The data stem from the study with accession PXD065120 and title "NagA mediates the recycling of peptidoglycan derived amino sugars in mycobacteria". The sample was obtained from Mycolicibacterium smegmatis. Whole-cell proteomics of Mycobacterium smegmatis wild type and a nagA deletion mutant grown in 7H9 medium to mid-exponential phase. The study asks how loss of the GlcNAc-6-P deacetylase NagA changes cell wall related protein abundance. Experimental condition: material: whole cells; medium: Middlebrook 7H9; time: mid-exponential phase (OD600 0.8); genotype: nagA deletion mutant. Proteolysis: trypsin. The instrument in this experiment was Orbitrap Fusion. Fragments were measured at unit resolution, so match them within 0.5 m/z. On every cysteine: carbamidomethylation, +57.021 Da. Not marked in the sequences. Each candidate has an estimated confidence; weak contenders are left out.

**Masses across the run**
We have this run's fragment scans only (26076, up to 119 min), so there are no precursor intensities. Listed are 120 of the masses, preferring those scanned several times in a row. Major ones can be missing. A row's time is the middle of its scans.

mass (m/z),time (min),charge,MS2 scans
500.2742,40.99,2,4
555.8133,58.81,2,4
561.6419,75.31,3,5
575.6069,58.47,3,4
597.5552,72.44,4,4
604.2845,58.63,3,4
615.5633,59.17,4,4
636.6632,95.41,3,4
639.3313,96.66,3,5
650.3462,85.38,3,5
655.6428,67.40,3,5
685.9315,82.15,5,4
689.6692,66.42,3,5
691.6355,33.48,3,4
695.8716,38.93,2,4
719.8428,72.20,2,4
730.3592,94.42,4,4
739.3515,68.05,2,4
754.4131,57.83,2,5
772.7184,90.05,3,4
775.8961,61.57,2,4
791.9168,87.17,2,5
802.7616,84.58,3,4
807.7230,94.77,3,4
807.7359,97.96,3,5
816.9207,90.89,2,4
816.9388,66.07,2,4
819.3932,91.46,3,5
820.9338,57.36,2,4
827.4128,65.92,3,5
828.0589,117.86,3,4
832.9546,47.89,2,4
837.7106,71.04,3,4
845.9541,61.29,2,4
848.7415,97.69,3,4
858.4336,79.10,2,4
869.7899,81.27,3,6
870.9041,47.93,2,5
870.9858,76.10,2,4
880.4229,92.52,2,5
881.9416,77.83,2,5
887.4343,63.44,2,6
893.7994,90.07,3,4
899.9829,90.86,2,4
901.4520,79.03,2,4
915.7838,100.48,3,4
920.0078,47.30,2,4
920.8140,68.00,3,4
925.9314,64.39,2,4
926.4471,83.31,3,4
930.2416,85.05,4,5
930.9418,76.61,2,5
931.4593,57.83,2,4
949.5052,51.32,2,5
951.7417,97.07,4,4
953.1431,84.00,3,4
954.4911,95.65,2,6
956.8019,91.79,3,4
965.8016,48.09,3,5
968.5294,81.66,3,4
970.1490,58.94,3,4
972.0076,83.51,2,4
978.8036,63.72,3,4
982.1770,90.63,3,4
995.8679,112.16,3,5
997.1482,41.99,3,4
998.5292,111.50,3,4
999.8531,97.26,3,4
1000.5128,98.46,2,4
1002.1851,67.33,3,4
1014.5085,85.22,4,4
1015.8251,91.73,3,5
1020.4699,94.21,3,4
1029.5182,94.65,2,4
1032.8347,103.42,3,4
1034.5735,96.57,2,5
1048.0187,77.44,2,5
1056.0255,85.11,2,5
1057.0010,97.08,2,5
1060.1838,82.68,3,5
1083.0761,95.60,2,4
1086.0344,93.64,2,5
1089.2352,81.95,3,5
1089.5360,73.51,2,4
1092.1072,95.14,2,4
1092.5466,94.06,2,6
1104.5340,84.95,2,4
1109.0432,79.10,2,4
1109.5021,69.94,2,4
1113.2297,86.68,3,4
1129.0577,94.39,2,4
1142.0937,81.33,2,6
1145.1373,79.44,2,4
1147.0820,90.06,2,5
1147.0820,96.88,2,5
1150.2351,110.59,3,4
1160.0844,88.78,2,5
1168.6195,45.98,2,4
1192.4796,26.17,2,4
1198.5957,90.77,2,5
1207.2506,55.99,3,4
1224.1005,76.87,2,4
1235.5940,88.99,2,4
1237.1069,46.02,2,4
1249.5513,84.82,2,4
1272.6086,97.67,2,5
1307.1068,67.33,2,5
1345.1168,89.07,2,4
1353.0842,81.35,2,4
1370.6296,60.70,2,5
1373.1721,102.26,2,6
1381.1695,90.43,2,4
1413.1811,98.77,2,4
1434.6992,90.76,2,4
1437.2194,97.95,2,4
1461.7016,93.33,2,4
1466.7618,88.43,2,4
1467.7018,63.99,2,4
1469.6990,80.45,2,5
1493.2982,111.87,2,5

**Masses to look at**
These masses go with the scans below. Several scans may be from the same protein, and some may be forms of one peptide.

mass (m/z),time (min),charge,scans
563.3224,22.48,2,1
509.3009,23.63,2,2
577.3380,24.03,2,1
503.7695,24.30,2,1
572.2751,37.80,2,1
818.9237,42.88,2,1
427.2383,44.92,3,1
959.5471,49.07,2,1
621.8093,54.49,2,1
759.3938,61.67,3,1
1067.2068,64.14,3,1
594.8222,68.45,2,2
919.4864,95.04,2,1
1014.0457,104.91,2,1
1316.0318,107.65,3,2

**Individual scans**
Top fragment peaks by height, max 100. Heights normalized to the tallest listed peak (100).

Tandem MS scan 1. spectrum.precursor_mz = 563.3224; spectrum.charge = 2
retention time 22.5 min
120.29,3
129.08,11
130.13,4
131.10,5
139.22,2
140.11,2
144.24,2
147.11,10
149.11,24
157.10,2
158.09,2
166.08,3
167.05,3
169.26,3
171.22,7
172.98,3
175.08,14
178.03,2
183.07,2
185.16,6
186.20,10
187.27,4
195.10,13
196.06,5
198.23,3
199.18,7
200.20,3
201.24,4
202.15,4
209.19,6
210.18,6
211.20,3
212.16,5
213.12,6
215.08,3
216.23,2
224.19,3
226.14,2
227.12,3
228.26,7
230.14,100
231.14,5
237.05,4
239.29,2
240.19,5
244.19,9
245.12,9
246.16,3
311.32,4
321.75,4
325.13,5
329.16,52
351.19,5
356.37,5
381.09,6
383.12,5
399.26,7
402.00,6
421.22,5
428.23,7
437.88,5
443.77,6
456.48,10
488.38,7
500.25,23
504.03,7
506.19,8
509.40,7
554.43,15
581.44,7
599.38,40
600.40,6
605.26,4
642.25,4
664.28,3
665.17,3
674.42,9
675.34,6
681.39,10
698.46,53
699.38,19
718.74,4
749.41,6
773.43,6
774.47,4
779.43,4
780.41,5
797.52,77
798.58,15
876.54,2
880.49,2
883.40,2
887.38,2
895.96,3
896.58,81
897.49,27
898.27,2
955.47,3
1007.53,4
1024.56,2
Peptide candidates:
#1 TQVVVVTHSR (0.99)
Annotated peaks:
157.10 y_1-H2O
175.08 y_1
202.15 a_2
212.16 b_2-H2O
213.12 b_2-NH3
230.14 b_2
244.19 y_2-H2O
245.12 y_2-NH3
329.16 b_3
399.26 y_3
428.23 b_4
500.25 y_4
509.40 b_5-H2O
554.43 prec-H2O²⁺
581.44 y_5-H2O
599.38 y_5
600.40 y_5 13C
681.39 y_6-NH3
698.46 y_6
699.38 y_6 13C
797.52 y_7
798.58 y_7 13C
896.58 y_8
897.49 y_8 13C
1024.56 y_9

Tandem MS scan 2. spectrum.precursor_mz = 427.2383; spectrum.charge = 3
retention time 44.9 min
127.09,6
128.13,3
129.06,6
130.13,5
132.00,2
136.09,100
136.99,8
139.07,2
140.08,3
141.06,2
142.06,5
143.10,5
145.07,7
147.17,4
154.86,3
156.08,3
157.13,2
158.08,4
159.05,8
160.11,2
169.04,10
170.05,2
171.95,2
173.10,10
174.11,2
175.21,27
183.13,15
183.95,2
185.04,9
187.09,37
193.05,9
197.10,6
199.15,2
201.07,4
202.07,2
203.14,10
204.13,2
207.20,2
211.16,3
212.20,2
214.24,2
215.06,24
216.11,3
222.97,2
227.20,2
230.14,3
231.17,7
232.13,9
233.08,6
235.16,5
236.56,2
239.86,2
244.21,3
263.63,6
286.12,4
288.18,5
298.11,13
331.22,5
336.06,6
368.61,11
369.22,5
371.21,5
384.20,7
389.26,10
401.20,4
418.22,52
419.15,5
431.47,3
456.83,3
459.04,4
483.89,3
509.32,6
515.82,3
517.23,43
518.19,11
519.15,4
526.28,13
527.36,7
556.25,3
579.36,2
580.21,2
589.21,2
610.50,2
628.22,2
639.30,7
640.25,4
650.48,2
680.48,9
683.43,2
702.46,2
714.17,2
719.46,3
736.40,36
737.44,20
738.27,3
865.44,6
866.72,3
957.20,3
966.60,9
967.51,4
Peptide candidates:
#1 VDVTEPLHTLR (0.99)
Annotated peaks:
175.21 y_1
187.09 a_2
197.10 b_2-H2O
215.06 b_2
286.12 a_3
288.18 y_2
368.61 y_6²⁺ or b_7-H2O²⁺
371.21 y_3-H2O
389.26 y_3
483.89 y_8²⁺
526.28 y_4
639.30 y_5
736.40 y_6
737.44 y_6 13C
865.44 y_7
966.60 y_8
967.51 y_8 13C

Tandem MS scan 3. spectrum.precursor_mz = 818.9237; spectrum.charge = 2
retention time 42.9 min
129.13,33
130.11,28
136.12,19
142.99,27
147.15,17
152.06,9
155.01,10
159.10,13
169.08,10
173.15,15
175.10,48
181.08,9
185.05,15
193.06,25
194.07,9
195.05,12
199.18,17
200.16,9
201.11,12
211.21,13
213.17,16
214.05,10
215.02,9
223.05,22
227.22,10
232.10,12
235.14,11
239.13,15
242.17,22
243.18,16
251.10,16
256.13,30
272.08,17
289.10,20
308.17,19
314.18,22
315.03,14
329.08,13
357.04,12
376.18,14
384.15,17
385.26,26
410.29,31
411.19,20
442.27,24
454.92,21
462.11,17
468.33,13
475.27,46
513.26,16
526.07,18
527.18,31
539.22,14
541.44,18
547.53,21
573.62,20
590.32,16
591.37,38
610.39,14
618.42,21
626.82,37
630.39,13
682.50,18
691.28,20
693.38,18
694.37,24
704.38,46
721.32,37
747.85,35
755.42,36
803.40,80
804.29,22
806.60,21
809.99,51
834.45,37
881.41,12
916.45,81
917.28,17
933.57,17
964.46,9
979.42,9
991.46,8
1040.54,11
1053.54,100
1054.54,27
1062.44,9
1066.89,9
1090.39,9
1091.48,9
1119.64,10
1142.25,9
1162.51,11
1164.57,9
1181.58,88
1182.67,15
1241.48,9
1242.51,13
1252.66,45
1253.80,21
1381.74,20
Peptide candidates:
#1 AALEAGAHIVNDVSGGR (0.99)
Annotated peaks:
142.99 b_2
175.10 y_1
232.10 y_2
256.13 b_3
289.10 y_3
376.18 y_4
385.26 b_4
475.27 y_5
513.26 b_6
527.18 y_10²⁺
590.32 y_6
591.37 y_12²⁺
626.82 y_13²⁺
693.38 a_8
704.38 y_7
721.32 b_8
747.85 y_15²⁺
803.40 y_8
804.29 y_8 13C
809.99 prec-H2O²⁺
834.45 b_9
916.45 y_9
917.28 y_9 13C
933.57 b_10
1053.54 y_10
1054.54 y_10 13C
1162.51 b_12
1164.57 y_12-NH3
1181.58 y_12
1182.67 y_12 13C
1252.66 y_13
1253.80 y_13 13C
1381.74 y_14

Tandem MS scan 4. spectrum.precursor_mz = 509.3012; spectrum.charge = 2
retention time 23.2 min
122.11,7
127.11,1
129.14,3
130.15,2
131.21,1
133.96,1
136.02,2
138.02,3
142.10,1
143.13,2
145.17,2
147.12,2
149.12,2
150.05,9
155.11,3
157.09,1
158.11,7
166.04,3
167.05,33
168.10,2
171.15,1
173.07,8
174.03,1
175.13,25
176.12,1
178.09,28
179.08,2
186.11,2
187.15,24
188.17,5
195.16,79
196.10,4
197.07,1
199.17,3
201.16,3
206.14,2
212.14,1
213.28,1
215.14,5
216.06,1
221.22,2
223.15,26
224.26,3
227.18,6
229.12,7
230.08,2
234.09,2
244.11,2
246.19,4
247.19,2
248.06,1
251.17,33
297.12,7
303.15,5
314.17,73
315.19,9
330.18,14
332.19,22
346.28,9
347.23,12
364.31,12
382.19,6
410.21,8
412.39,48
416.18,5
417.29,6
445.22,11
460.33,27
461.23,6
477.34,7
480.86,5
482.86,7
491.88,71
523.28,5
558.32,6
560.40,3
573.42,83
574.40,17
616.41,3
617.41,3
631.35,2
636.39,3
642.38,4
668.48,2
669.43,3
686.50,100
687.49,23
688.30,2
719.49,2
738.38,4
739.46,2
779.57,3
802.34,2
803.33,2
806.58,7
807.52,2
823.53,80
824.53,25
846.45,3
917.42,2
Peptide candidates:
#1 GHHLIITAR (0.99)
Annotated peaks:
158.11 y_1-NH3
167.05 a_2
175.13 y_1
178.09 b_2-NH3
195.16 b_2
223.15 b_4²⁺
229.12 y_2-NH3
246.19 y_2
314.17 b_3-H2O
330.18 y_3-NH3
332.19 b_3
347.23 y_3
412.39 y_7²⁺
417.29 a_4
445.22 b_4
460.33 y_4
461.23 y_4 13C
480.86 y_8²⁺
558.32 b_5
573.42 y_5
574.40 y_5 13C
668.48 y_6-H2O
669.43 y_6-NH3
686.50 y_6
687.49 y_6 13C
806.58 y_7-NH3
807.52 y_7-NH3 13C
823.53 y_7
824.53 y_7 13C

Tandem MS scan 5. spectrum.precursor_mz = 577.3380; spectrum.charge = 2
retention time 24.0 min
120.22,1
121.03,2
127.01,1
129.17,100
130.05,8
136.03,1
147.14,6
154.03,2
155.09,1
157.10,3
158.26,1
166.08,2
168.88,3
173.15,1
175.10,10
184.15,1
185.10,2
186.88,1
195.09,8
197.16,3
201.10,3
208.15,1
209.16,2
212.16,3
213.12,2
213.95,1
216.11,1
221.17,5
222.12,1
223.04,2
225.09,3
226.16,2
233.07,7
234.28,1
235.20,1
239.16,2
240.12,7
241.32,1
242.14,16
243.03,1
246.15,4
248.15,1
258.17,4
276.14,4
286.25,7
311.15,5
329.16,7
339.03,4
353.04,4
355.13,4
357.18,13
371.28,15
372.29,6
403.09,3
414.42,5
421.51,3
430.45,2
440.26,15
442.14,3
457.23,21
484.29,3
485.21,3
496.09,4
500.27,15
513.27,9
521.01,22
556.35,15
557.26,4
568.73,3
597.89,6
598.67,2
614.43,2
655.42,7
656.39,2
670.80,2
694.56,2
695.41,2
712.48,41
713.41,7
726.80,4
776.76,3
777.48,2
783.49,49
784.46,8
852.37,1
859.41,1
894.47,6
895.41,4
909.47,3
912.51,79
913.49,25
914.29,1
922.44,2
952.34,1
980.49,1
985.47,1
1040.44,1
Peptide candidates:
#1 LKEAGVVPNAR (0.99)
Annotated peaks:
157.10 y_1-H2O
175.10 y_1
225.09 b_2-NH3
242.14 b_2
246.15 y_2
357.18 y_7²⁺
371.28 b_3
440.26 y_4-NH3
457.23 y_4
521.01 y_10²⁺
556.35 y_5
557.26 y_5 13C
655.42 y_6
656.39 y_6 13C
712.48 y_7
713.41 y_7 13C
777.48 b_8-NH3
783.49 y_8
784.46 y_8 13C
894.47 y_9-H2O
912.51 y_9
913.49 y_9 13C

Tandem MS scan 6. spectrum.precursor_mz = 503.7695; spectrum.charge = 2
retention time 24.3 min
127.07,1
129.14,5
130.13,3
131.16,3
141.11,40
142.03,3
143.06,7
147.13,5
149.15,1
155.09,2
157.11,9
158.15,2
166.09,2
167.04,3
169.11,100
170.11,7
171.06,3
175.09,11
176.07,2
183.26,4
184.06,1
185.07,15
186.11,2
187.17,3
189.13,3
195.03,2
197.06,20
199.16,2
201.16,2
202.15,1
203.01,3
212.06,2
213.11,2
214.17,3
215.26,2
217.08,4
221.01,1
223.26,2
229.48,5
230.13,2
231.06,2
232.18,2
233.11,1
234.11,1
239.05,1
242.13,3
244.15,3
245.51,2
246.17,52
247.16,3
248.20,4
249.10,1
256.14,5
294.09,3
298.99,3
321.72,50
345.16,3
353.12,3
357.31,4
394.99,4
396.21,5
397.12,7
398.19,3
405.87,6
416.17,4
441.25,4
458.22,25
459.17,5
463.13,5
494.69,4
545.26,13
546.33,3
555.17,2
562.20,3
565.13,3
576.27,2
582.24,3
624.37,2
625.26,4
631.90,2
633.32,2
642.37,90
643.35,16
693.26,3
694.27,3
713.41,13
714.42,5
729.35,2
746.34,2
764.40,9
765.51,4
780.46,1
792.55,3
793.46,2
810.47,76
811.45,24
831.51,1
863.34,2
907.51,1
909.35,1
Peptide candidates:
#1 PVPAPSPDAR (0.99)
Annotated peaks:
157.11 y_1-H2O
169.11 a_2
175.09 y_1
197.06 b_2
246.17 y_2
294.09 b_3
321.72 y_6²⁺
441.25 y_4-NH3
458.22 y_4
459.17 y_4 13C
545.26 y_5
546.33 y_5 13C
624.37 y_6-H2O
625.26 y_6-NH3
642.37 y_6
643.35 y_6 13C
713.41 y_7
714.42 y_7 13C
810.47 y_8
811.45 y_8 13C

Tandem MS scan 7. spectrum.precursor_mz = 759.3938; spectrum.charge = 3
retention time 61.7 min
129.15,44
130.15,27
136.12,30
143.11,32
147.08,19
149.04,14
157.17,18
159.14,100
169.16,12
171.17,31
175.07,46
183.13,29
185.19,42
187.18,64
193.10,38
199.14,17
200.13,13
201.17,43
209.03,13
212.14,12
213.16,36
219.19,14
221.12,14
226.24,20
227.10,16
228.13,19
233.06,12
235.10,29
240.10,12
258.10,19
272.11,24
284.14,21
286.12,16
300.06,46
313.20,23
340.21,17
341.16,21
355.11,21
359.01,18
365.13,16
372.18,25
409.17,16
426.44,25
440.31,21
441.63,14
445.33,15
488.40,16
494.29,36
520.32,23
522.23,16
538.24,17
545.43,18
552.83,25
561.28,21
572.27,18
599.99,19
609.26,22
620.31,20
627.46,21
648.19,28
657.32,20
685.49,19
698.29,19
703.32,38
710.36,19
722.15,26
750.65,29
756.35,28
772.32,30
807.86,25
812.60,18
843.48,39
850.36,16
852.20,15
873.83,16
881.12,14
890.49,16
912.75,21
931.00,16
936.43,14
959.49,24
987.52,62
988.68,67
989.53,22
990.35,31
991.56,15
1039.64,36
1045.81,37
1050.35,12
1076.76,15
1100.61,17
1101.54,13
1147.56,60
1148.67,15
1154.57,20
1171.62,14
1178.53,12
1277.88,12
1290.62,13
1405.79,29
Peptide candidates:
#1 SVLAEYAHPHALPELSAVSER (0.99)
Annotated peaks:
136.12 immonium Y
157.17 y_1-H2O
159.14 a_2
169.16 b_2-H2O
175.07 y_1
187.18 b_2
272.11 a_3
286.12 y_2-H2O
300.06 b_3
494.29 y_9²⁺
561.28 y_5
648.19 y_6
703.32 y_13²⁺
890.49 y_8
987.52 y_9
1045.81 y_19²⁺
1100.61 y_10
1101.54 y_10 13C
1171.62 y_11
1405.79 y_13

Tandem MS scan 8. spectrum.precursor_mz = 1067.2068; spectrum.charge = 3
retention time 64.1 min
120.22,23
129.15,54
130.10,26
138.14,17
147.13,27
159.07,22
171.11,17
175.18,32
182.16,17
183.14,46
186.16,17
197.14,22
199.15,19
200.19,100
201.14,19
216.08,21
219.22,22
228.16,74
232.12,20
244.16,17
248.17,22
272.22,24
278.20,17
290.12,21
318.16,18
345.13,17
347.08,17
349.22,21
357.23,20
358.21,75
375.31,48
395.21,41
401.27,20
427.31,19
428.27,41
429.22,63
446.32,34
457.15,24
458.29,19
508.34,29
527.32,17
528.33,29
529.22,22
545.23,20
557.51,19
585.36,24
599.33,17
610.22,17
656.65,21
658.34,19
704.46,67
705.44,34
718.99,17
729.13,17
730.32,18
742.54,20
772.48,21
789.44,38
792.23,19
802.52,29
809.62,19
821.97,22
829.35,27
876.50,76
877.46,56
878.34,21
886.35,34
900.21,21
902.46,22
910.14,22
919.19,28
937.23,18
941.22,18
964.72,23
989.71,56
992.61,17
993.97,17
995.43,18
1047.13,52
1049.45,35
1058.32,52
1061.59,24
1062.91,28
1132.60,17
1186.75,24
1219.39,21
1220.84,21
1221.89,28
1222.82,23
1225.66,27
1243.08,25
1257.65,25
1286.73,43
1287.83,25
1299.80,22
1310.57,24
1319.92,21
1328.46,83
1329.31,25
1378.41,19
Peptide candidates:
#1 QVFAVGLNYDDHATESGLSKPEHPVIFTK (0.98)
Annotated peaks:
120.22 immonium F
129.15 y_1-H2O
147.13 y_1
200.19 a_2
228.16 b_2
248.17 y_2
357.23 b_3-H2O
358.21 b_3-NH3 or b_7²⁺
375.31 b_3
395.21 y_3
428.27 b_4-H2O
429.22 b_4-NH3
446.32 b_4
508.34 y_4
527.32 b_5-H2O
528.33 b_5-NH3
545.23 b_5
585.36 b_6-NH3
704.46 y_6
705.44 y_6 13C
821.97 b_15-H2O²⁺
829.35 y_22³⁺ or b_8
989.71 y_18²⁺
992.61 b_9
993.97 b_19-H2O²⁺
1047.13 y_19²⁺
1243.08 y_22²⁺
1299.80 y_23²⁺
1328.46 y_24²⁺

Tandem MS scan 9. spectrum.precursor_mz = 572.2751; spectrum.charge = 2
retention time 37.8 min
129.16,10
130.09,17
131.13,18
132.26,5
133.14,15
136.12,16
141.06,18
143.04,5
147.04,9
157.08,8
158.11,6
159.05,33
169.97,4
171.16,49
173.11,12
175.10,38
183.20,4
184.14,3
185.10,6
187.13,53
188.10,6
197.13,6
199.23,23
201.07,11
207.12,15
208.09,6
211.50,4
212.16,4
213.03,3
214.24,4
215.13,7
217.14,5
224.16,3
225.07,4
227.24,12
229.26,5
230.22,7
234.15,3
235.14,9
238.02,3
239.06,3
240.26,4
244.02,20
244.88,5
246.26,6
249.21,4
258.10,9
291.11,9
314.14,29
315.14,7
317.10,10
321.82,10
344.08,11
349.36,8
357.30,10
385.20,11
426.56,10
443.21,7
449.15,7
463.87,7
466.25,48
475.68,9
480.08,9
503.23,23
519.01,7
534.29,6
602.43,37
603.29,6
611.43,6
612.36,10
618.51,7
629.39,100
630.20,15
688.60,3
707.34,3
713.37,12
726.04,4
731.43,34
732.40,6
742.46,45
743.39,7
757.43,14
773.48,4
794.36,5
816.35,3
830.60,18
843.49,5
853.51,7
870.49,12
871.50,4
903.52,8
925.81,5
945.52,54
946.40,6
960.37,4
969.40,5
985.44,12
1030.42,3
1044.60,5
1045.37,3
Peptide candidates:
#1 GTDQLYGYAR (0.99)
Annotated peaks:
131.13 a_2
136.12 immonium Y
141.06 b_2-H2O
157.08 y_1-H2O
159.05 b_2
175.10 y_1
385.20 b_4-NH3
466.25 y_4
629.39 y_5
630.20 y_5 13C
707.34 a_7
742.46 y_6
743.39 y_6 13C
853.51 y_7-NH3
870.49 y_7
871.50 y_7 13C
969.40 b_9
985.44 y_8

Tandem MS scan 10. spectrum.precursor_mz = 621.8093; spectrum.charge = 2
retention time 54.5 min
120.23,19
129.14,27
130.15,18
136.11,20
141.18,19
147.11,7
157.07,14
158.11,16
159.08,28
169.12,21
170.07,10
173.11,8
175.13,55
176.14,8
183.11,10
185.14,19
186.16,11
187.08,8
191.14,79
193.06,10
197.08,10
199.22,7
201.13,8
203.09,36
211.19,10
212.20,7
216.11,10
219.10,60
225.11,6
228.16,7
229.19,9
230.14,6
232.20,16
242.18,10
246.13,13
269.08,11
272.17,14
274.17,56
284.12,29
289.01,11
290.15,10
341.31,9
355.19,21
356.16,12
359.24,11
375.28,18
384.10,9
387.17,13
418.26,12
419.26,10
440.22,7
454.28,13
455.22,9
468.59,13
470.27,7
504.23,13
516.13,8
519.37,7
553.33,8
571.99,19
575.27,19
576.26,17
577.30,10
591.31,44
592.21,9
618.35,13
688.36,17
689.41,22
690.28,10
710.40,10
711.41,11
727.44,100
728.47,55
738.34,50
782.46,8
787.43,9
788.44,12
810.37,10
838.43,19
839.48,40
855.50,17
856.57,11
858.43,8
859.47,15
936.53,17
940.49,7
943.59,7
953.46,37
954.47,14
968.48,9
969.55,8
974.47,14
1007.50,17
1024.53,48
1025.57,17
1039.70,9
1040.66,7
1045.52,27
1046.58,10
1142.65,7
Peptide candidates:
#1 AFANTFSESLR (0.99)
Annotated peaks:
120.23 immonium F
157.07 y_1-H2O
158.11 y_1-NH3
175.13 y_1
191.14 a_2
201.13 b_2-H2O
219.10 b_2
272.17 b_3-H2O
290.15 b_3
375.28 y_3
387.17 b_4-NH3
504.23 y_4
591.31 y_5
592.21 y_5 13C
738.34 y_6
839.48 y_7
953.46 y_8
954.47 y_8 13C
1007.50 y_9-NH3
1024.53 y_9
1025.57 y_9 13C

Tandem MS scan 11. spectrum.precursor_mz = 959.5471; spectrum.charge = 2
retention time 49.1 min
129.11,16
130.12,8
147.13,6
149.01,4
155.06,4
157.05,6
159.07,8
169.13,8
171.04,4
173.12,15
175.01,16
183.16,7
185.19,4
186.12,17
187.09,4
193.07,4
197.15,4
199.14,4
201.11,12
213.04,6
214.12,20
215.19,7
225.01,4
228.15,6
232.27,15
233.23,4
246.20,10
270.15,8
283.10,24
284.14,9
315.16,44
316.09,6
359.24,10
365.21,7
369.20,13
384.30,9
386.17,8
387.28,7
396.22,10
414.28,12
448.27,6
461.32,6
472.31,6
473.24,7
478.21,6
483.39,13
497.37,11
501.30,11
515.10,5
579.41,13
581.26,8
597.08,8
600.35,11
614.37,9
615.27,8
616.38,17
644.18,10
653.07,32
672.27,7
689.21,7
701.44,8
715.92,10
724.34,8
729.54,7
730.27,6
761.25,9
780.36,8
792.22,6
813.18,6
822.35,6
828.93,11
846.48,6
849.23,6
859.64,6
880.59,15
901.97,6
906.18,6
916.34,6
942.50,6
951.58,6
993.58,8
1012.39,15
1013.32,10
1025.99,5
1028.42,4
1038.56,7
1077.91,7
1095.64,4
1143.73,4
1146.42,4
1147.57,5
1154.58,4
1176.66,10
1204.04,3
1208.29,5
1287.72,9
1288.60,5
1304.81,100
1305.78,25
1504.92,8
Peptide candidates:
#1 TVNVSIPTILRPHTGGQK (0.99)
Annotated peaks:
129.11 y_1-H2O
147.13 y_1
173.12 a_2
183.16 b_2-H2O
201.11 b_2
315.16 b_3
396.22 b_4-H2O
414.28 b_4
472.31 y_5-H2O
483.39 b_5-H2O
497.37 y_9²⁺
501.30 b_5
614.37 b_6
653.07 y_12²⁺
724.34 y_7
859.64 y_16²⁺
880.59 y_8
993.58 y_9
1038.56 b_10
1176.66 b_11-H2O
1287.72 y_12-NH3
1288.60 y_12-NH3 13C
1304.81 y_12
1305.78 y_12 13C
1504.92 y_14

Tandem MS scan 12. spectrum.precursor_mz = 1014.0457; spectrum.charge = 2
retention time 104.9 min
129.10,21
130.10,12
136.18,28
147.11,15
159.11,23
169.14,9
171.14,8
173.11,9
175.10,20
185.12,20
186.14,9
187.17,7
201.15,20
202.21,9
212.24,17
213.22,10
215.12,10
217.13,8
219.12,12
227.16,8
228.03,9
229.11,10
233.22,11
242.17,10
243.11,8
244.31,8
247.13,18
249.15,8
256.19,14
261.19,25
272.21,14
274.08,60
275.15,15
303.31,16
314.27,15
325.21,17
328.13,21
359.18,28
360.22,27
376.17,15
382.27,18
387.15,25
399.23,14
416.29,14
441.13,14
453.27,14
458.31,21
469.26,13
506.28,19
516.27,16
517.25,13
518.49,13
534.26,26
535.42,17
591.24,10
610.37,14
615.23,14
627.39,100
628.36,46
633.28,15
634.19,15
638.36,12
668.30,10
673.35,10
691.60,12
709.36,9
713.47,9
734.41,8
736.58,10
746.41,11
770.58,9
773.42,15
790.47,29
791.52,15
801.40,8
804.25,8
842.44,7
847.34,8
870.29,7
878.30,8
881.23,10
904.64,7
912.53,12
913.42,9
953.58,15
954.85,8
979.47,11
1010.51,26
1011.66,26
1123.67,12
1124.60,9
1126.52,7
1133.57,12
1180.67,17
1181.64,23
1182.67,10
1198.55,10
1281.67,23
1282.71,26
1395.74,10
Peptide candidates:
#1 TGDIFVITGIGYYPNLGVK (0.99)
Annotated peaks:
129.10 y_1-H2O
136.18 immonium Y
147.11 y_1
159.11 b_2
229.11 y_2-NH3
256.19 b_3-H2O
274.08 b_3
303.31 y_3
359.18 a_4
387.15 b_4
399.23 y_4-NH3
416.29 y_4
506.28 a_5
516.27 b_5-H2O
534.26 b_5
610.37 y_6-NH3
615.23 b_6-H2O
627.39 y_6
628.36 y_6 13C
633.28 b_6
746.41 b_7
773.42 y_7-NH3
790.47 y_7
791.52 y_7 13C
847.34 b_8
904.64 b_9
953.58 y_8
1010.51 y_9
1123.67 y_10
1124.60 y_10 13C
1180.67 y_11
1281.67 y_12

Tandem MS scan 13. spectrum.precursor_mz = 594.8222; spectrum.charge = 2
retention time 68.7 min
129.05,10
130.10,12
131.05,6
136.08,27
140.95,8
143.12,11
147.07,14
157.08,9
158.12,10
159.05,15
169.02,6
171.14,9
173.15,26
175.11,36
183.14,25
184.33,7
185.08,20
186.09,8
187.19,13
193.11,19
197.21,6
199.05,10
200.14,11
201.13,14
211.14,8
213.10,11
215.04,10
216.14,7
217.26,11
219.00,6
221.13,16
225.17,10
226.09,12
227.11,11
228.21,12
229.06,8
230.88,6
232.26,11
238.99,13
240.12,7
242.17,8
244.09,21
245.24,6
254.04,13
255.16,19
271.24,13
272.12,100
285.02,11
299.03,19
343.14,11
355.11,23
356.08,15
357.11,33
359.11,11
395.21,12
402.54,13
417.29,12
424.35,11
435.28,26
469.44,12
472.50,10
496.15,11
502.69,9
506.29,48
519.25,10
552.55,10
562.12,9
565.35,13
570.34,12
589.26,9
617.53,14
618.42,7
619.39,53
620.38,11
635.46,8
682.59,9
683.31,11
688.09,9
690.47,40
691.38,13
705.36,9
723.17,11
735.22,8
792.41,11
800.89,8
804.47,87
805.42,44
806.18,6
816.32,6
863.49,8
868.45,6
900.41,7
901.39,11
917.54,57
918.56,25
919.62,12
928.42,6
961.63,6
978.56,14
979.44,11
Peptide candidates:
#1 DGVINALAYPR (0.99)
Annotated peaks:
136.08 immonium Y
158.12 y_1-NH3
173.15 b_2
175.11 y_1
244.09 a_3
255.16 y_2-NH3 or b_3-NH3
272.12 b_3 or y_2
417.29 y_3-H2O
435.28 y_3
506.29 y_4
570.34 b_6
619.39 y_5
620.38 y_5 13C
683.31 b_7
690.47 y_6
691.38 y_6 13C
804.47 y_7
805.42 y_7 13C
917.54 y_8
918.56 y_8 13C

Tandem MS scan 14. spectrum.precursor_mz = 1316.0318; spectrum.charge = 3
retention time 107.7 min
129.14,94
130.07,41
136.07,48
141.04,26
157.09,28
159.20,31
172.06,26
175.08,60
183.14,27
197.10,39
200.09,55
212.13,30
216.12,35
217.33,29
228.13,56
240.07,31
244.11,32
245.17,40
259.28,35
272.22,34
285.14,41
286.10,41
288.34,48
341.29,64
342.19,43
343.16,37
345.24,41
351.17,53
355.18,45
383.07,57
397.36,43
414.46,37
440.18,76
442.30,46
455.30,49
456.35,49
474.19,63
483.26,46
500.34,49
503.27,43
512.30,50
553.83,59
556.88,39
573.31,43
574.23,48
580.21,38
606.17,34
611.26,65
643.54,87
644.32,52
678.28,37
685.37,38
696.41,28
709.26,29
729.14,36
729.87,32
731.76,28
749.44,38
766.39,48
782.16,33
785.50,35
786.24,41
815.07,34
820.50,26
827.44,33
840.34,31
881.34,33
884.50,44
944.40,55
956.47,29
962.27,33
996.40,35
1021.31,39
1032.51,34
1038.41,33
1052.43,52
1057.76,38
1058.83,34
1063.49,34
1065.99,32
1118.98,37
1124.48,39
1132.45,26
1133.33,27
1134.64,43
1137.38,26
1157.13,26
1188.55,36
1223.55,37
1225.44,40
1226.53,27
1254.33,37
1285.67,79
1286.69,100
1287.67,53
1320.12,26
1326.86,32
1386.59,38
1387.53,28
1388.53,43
Peptide candidates:
#1 LVQVLDNPTTSPFGNPIPGLTELGVTPGVNTEDVSLVR (0.90)
Annotated peaks:
157.09 y_1-H2O
175.08 y_1
341.29 b_3
440.18 b_4
474.19 y_4
573.31 y_5
1032.51 y_9
1133.33 y_22²⁺
1137.38 b_22-H2O²⁺
1188.55 y_11
1285.67 y_12
1386.59 y_13
1387.53 y_13 13C

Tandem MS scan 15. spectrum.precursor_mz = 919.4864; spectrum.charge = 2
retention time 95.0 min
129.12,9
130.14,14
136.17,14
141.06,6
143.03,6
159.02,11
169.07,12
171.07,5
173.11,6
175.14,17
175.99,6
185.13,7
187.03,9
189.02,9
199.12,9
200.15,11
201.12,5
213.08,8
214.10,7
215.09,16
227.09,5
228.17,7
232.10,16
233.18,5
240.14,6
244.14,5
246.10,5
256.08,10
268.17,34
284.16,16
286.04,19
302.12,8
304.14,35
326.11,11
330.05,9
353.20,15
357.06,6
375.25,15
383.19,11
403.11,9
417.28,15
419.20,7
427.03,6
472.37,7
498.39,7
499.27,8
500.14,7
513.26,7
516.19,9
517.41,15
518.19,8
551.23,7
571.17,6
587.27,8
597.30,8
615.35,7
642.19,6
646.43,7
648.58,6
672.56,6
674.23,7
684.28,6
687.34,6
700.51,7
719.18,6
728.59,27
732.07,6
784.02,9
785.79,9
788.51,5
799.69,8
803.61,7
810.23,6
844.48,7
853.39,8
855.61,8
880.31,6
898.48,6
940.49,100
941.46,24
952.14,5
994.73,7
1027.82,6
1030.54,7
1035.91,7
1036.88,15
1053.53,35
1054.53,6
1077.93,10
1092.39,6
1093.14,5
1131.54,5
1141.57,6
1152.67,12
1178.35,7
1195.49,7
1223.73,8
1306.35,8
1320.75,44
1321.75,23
Peptide candidates:
#1 TSDVDPAVIPDLVAAAQR (0.99)
Annotated peaks:
171.07 b_2-H2O
175.14 y_1
189.02 b_2
286.04 b_3-H2O
304.14 b_3
375.25 a_4
403.11 b_4
499.27 y_5-NH3
516.19 y_5
518.19 b_5
587.27 a_6
728.59 y_7
898.48 b_9
940.49 y_9
941.46 y_9 13C
1053.53 y_10
1054.53 y_10 13C
1152.67 y_11
1320.75 y_13
1321.75 y_13 13C

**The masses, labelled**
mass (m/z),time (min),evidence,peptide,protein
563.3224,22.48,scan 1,TQVVVVTHSR,ATP-binding protein (I7FAX8)
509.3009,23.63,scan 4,GHHLIITAR,NADP-dependent 3-hydroxy acid dehydrogenase YdfG (I7GCS8)
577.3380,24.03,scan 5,LKEAGVVPNAR,ideR
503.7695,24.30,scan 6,PVPAPSPDAR,NADP-dependent 3-hydroxy acid dehydrogenase YdfG (I7GCS8)
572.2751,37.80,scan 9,GTDQLYGYAR,CalR5 (I7FQ28)
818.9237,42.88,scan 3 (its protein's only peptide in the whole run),AALEAGAHIVNDVSGGR,folP1 (rests on one peptide)
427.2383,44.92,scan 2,VDVTEPLHTLR,Uncharacterized protein (A4ZHS1)
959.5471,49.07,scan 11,TVNVSIPTILRPHTGGQK,ThiS family protein (A0R1X3)
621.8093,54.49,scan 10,AFANTFSESLR,NADP-dependent 3-hydroxy acid dehydrogenase YdfG (I7GCS8)
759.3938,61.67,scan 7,SVLAEYAHPHALPELSAVSER,ATP-binding protein (I7FAX8)
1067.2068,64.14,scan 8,QVFAVGLNYDDHATESGLSKPEHPVIFTK,HpcE protein (A0QTY3)
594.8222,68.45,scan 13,DGVINALAYPR,CalR5 (I7FQ28)
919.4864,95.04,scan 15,TSDVDPAVIPDLVAAAQR,CalR5 (I7FQ28)
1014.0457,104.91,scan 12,TGDIFVITGIGYYPNLGVK,Uncharacterized protein (A4ZHS1)
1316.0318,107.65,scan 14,LVQVLDNPTTSPFGNPIPGLTELGVTPGVNTEDVSLVR,ideR

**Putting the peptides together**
- Scans 1 and 7: 2 peptides of ATP-binding protein (MSMEI_0984, I7FAX8). These scans cover residues 173-193 and 336-345 of its 394 residues.
- Scans 2 and 12: 2 peptides of Uncharacterized protein (MSMEG2042, A4ZHS1). These scans cover residues 39-57 and 92-102 of its 371 residues.
- Scans 4, 6 and 10: 3 peptides of NADP-dependent 3-hydroxy acid dehydrogenase YdfG (MSMEI_4605, I7GCS8). These scans cover residues 2-11, 33-41 and 162-172 of its 268 residues.
- Scans 5 and 14: 2 peptides of Iron-dependent repressor IdeR (ideR, I7G7B5). These scans cover residues 116-153 and 184-194 of its 230 residues.
- Scans 9, 13 and 15: 3 peptides of CalR5 (MSMEI_4353, I7FQ28). These scans cover residues 70-87, 136-145 and 312-322 of its 453 residues.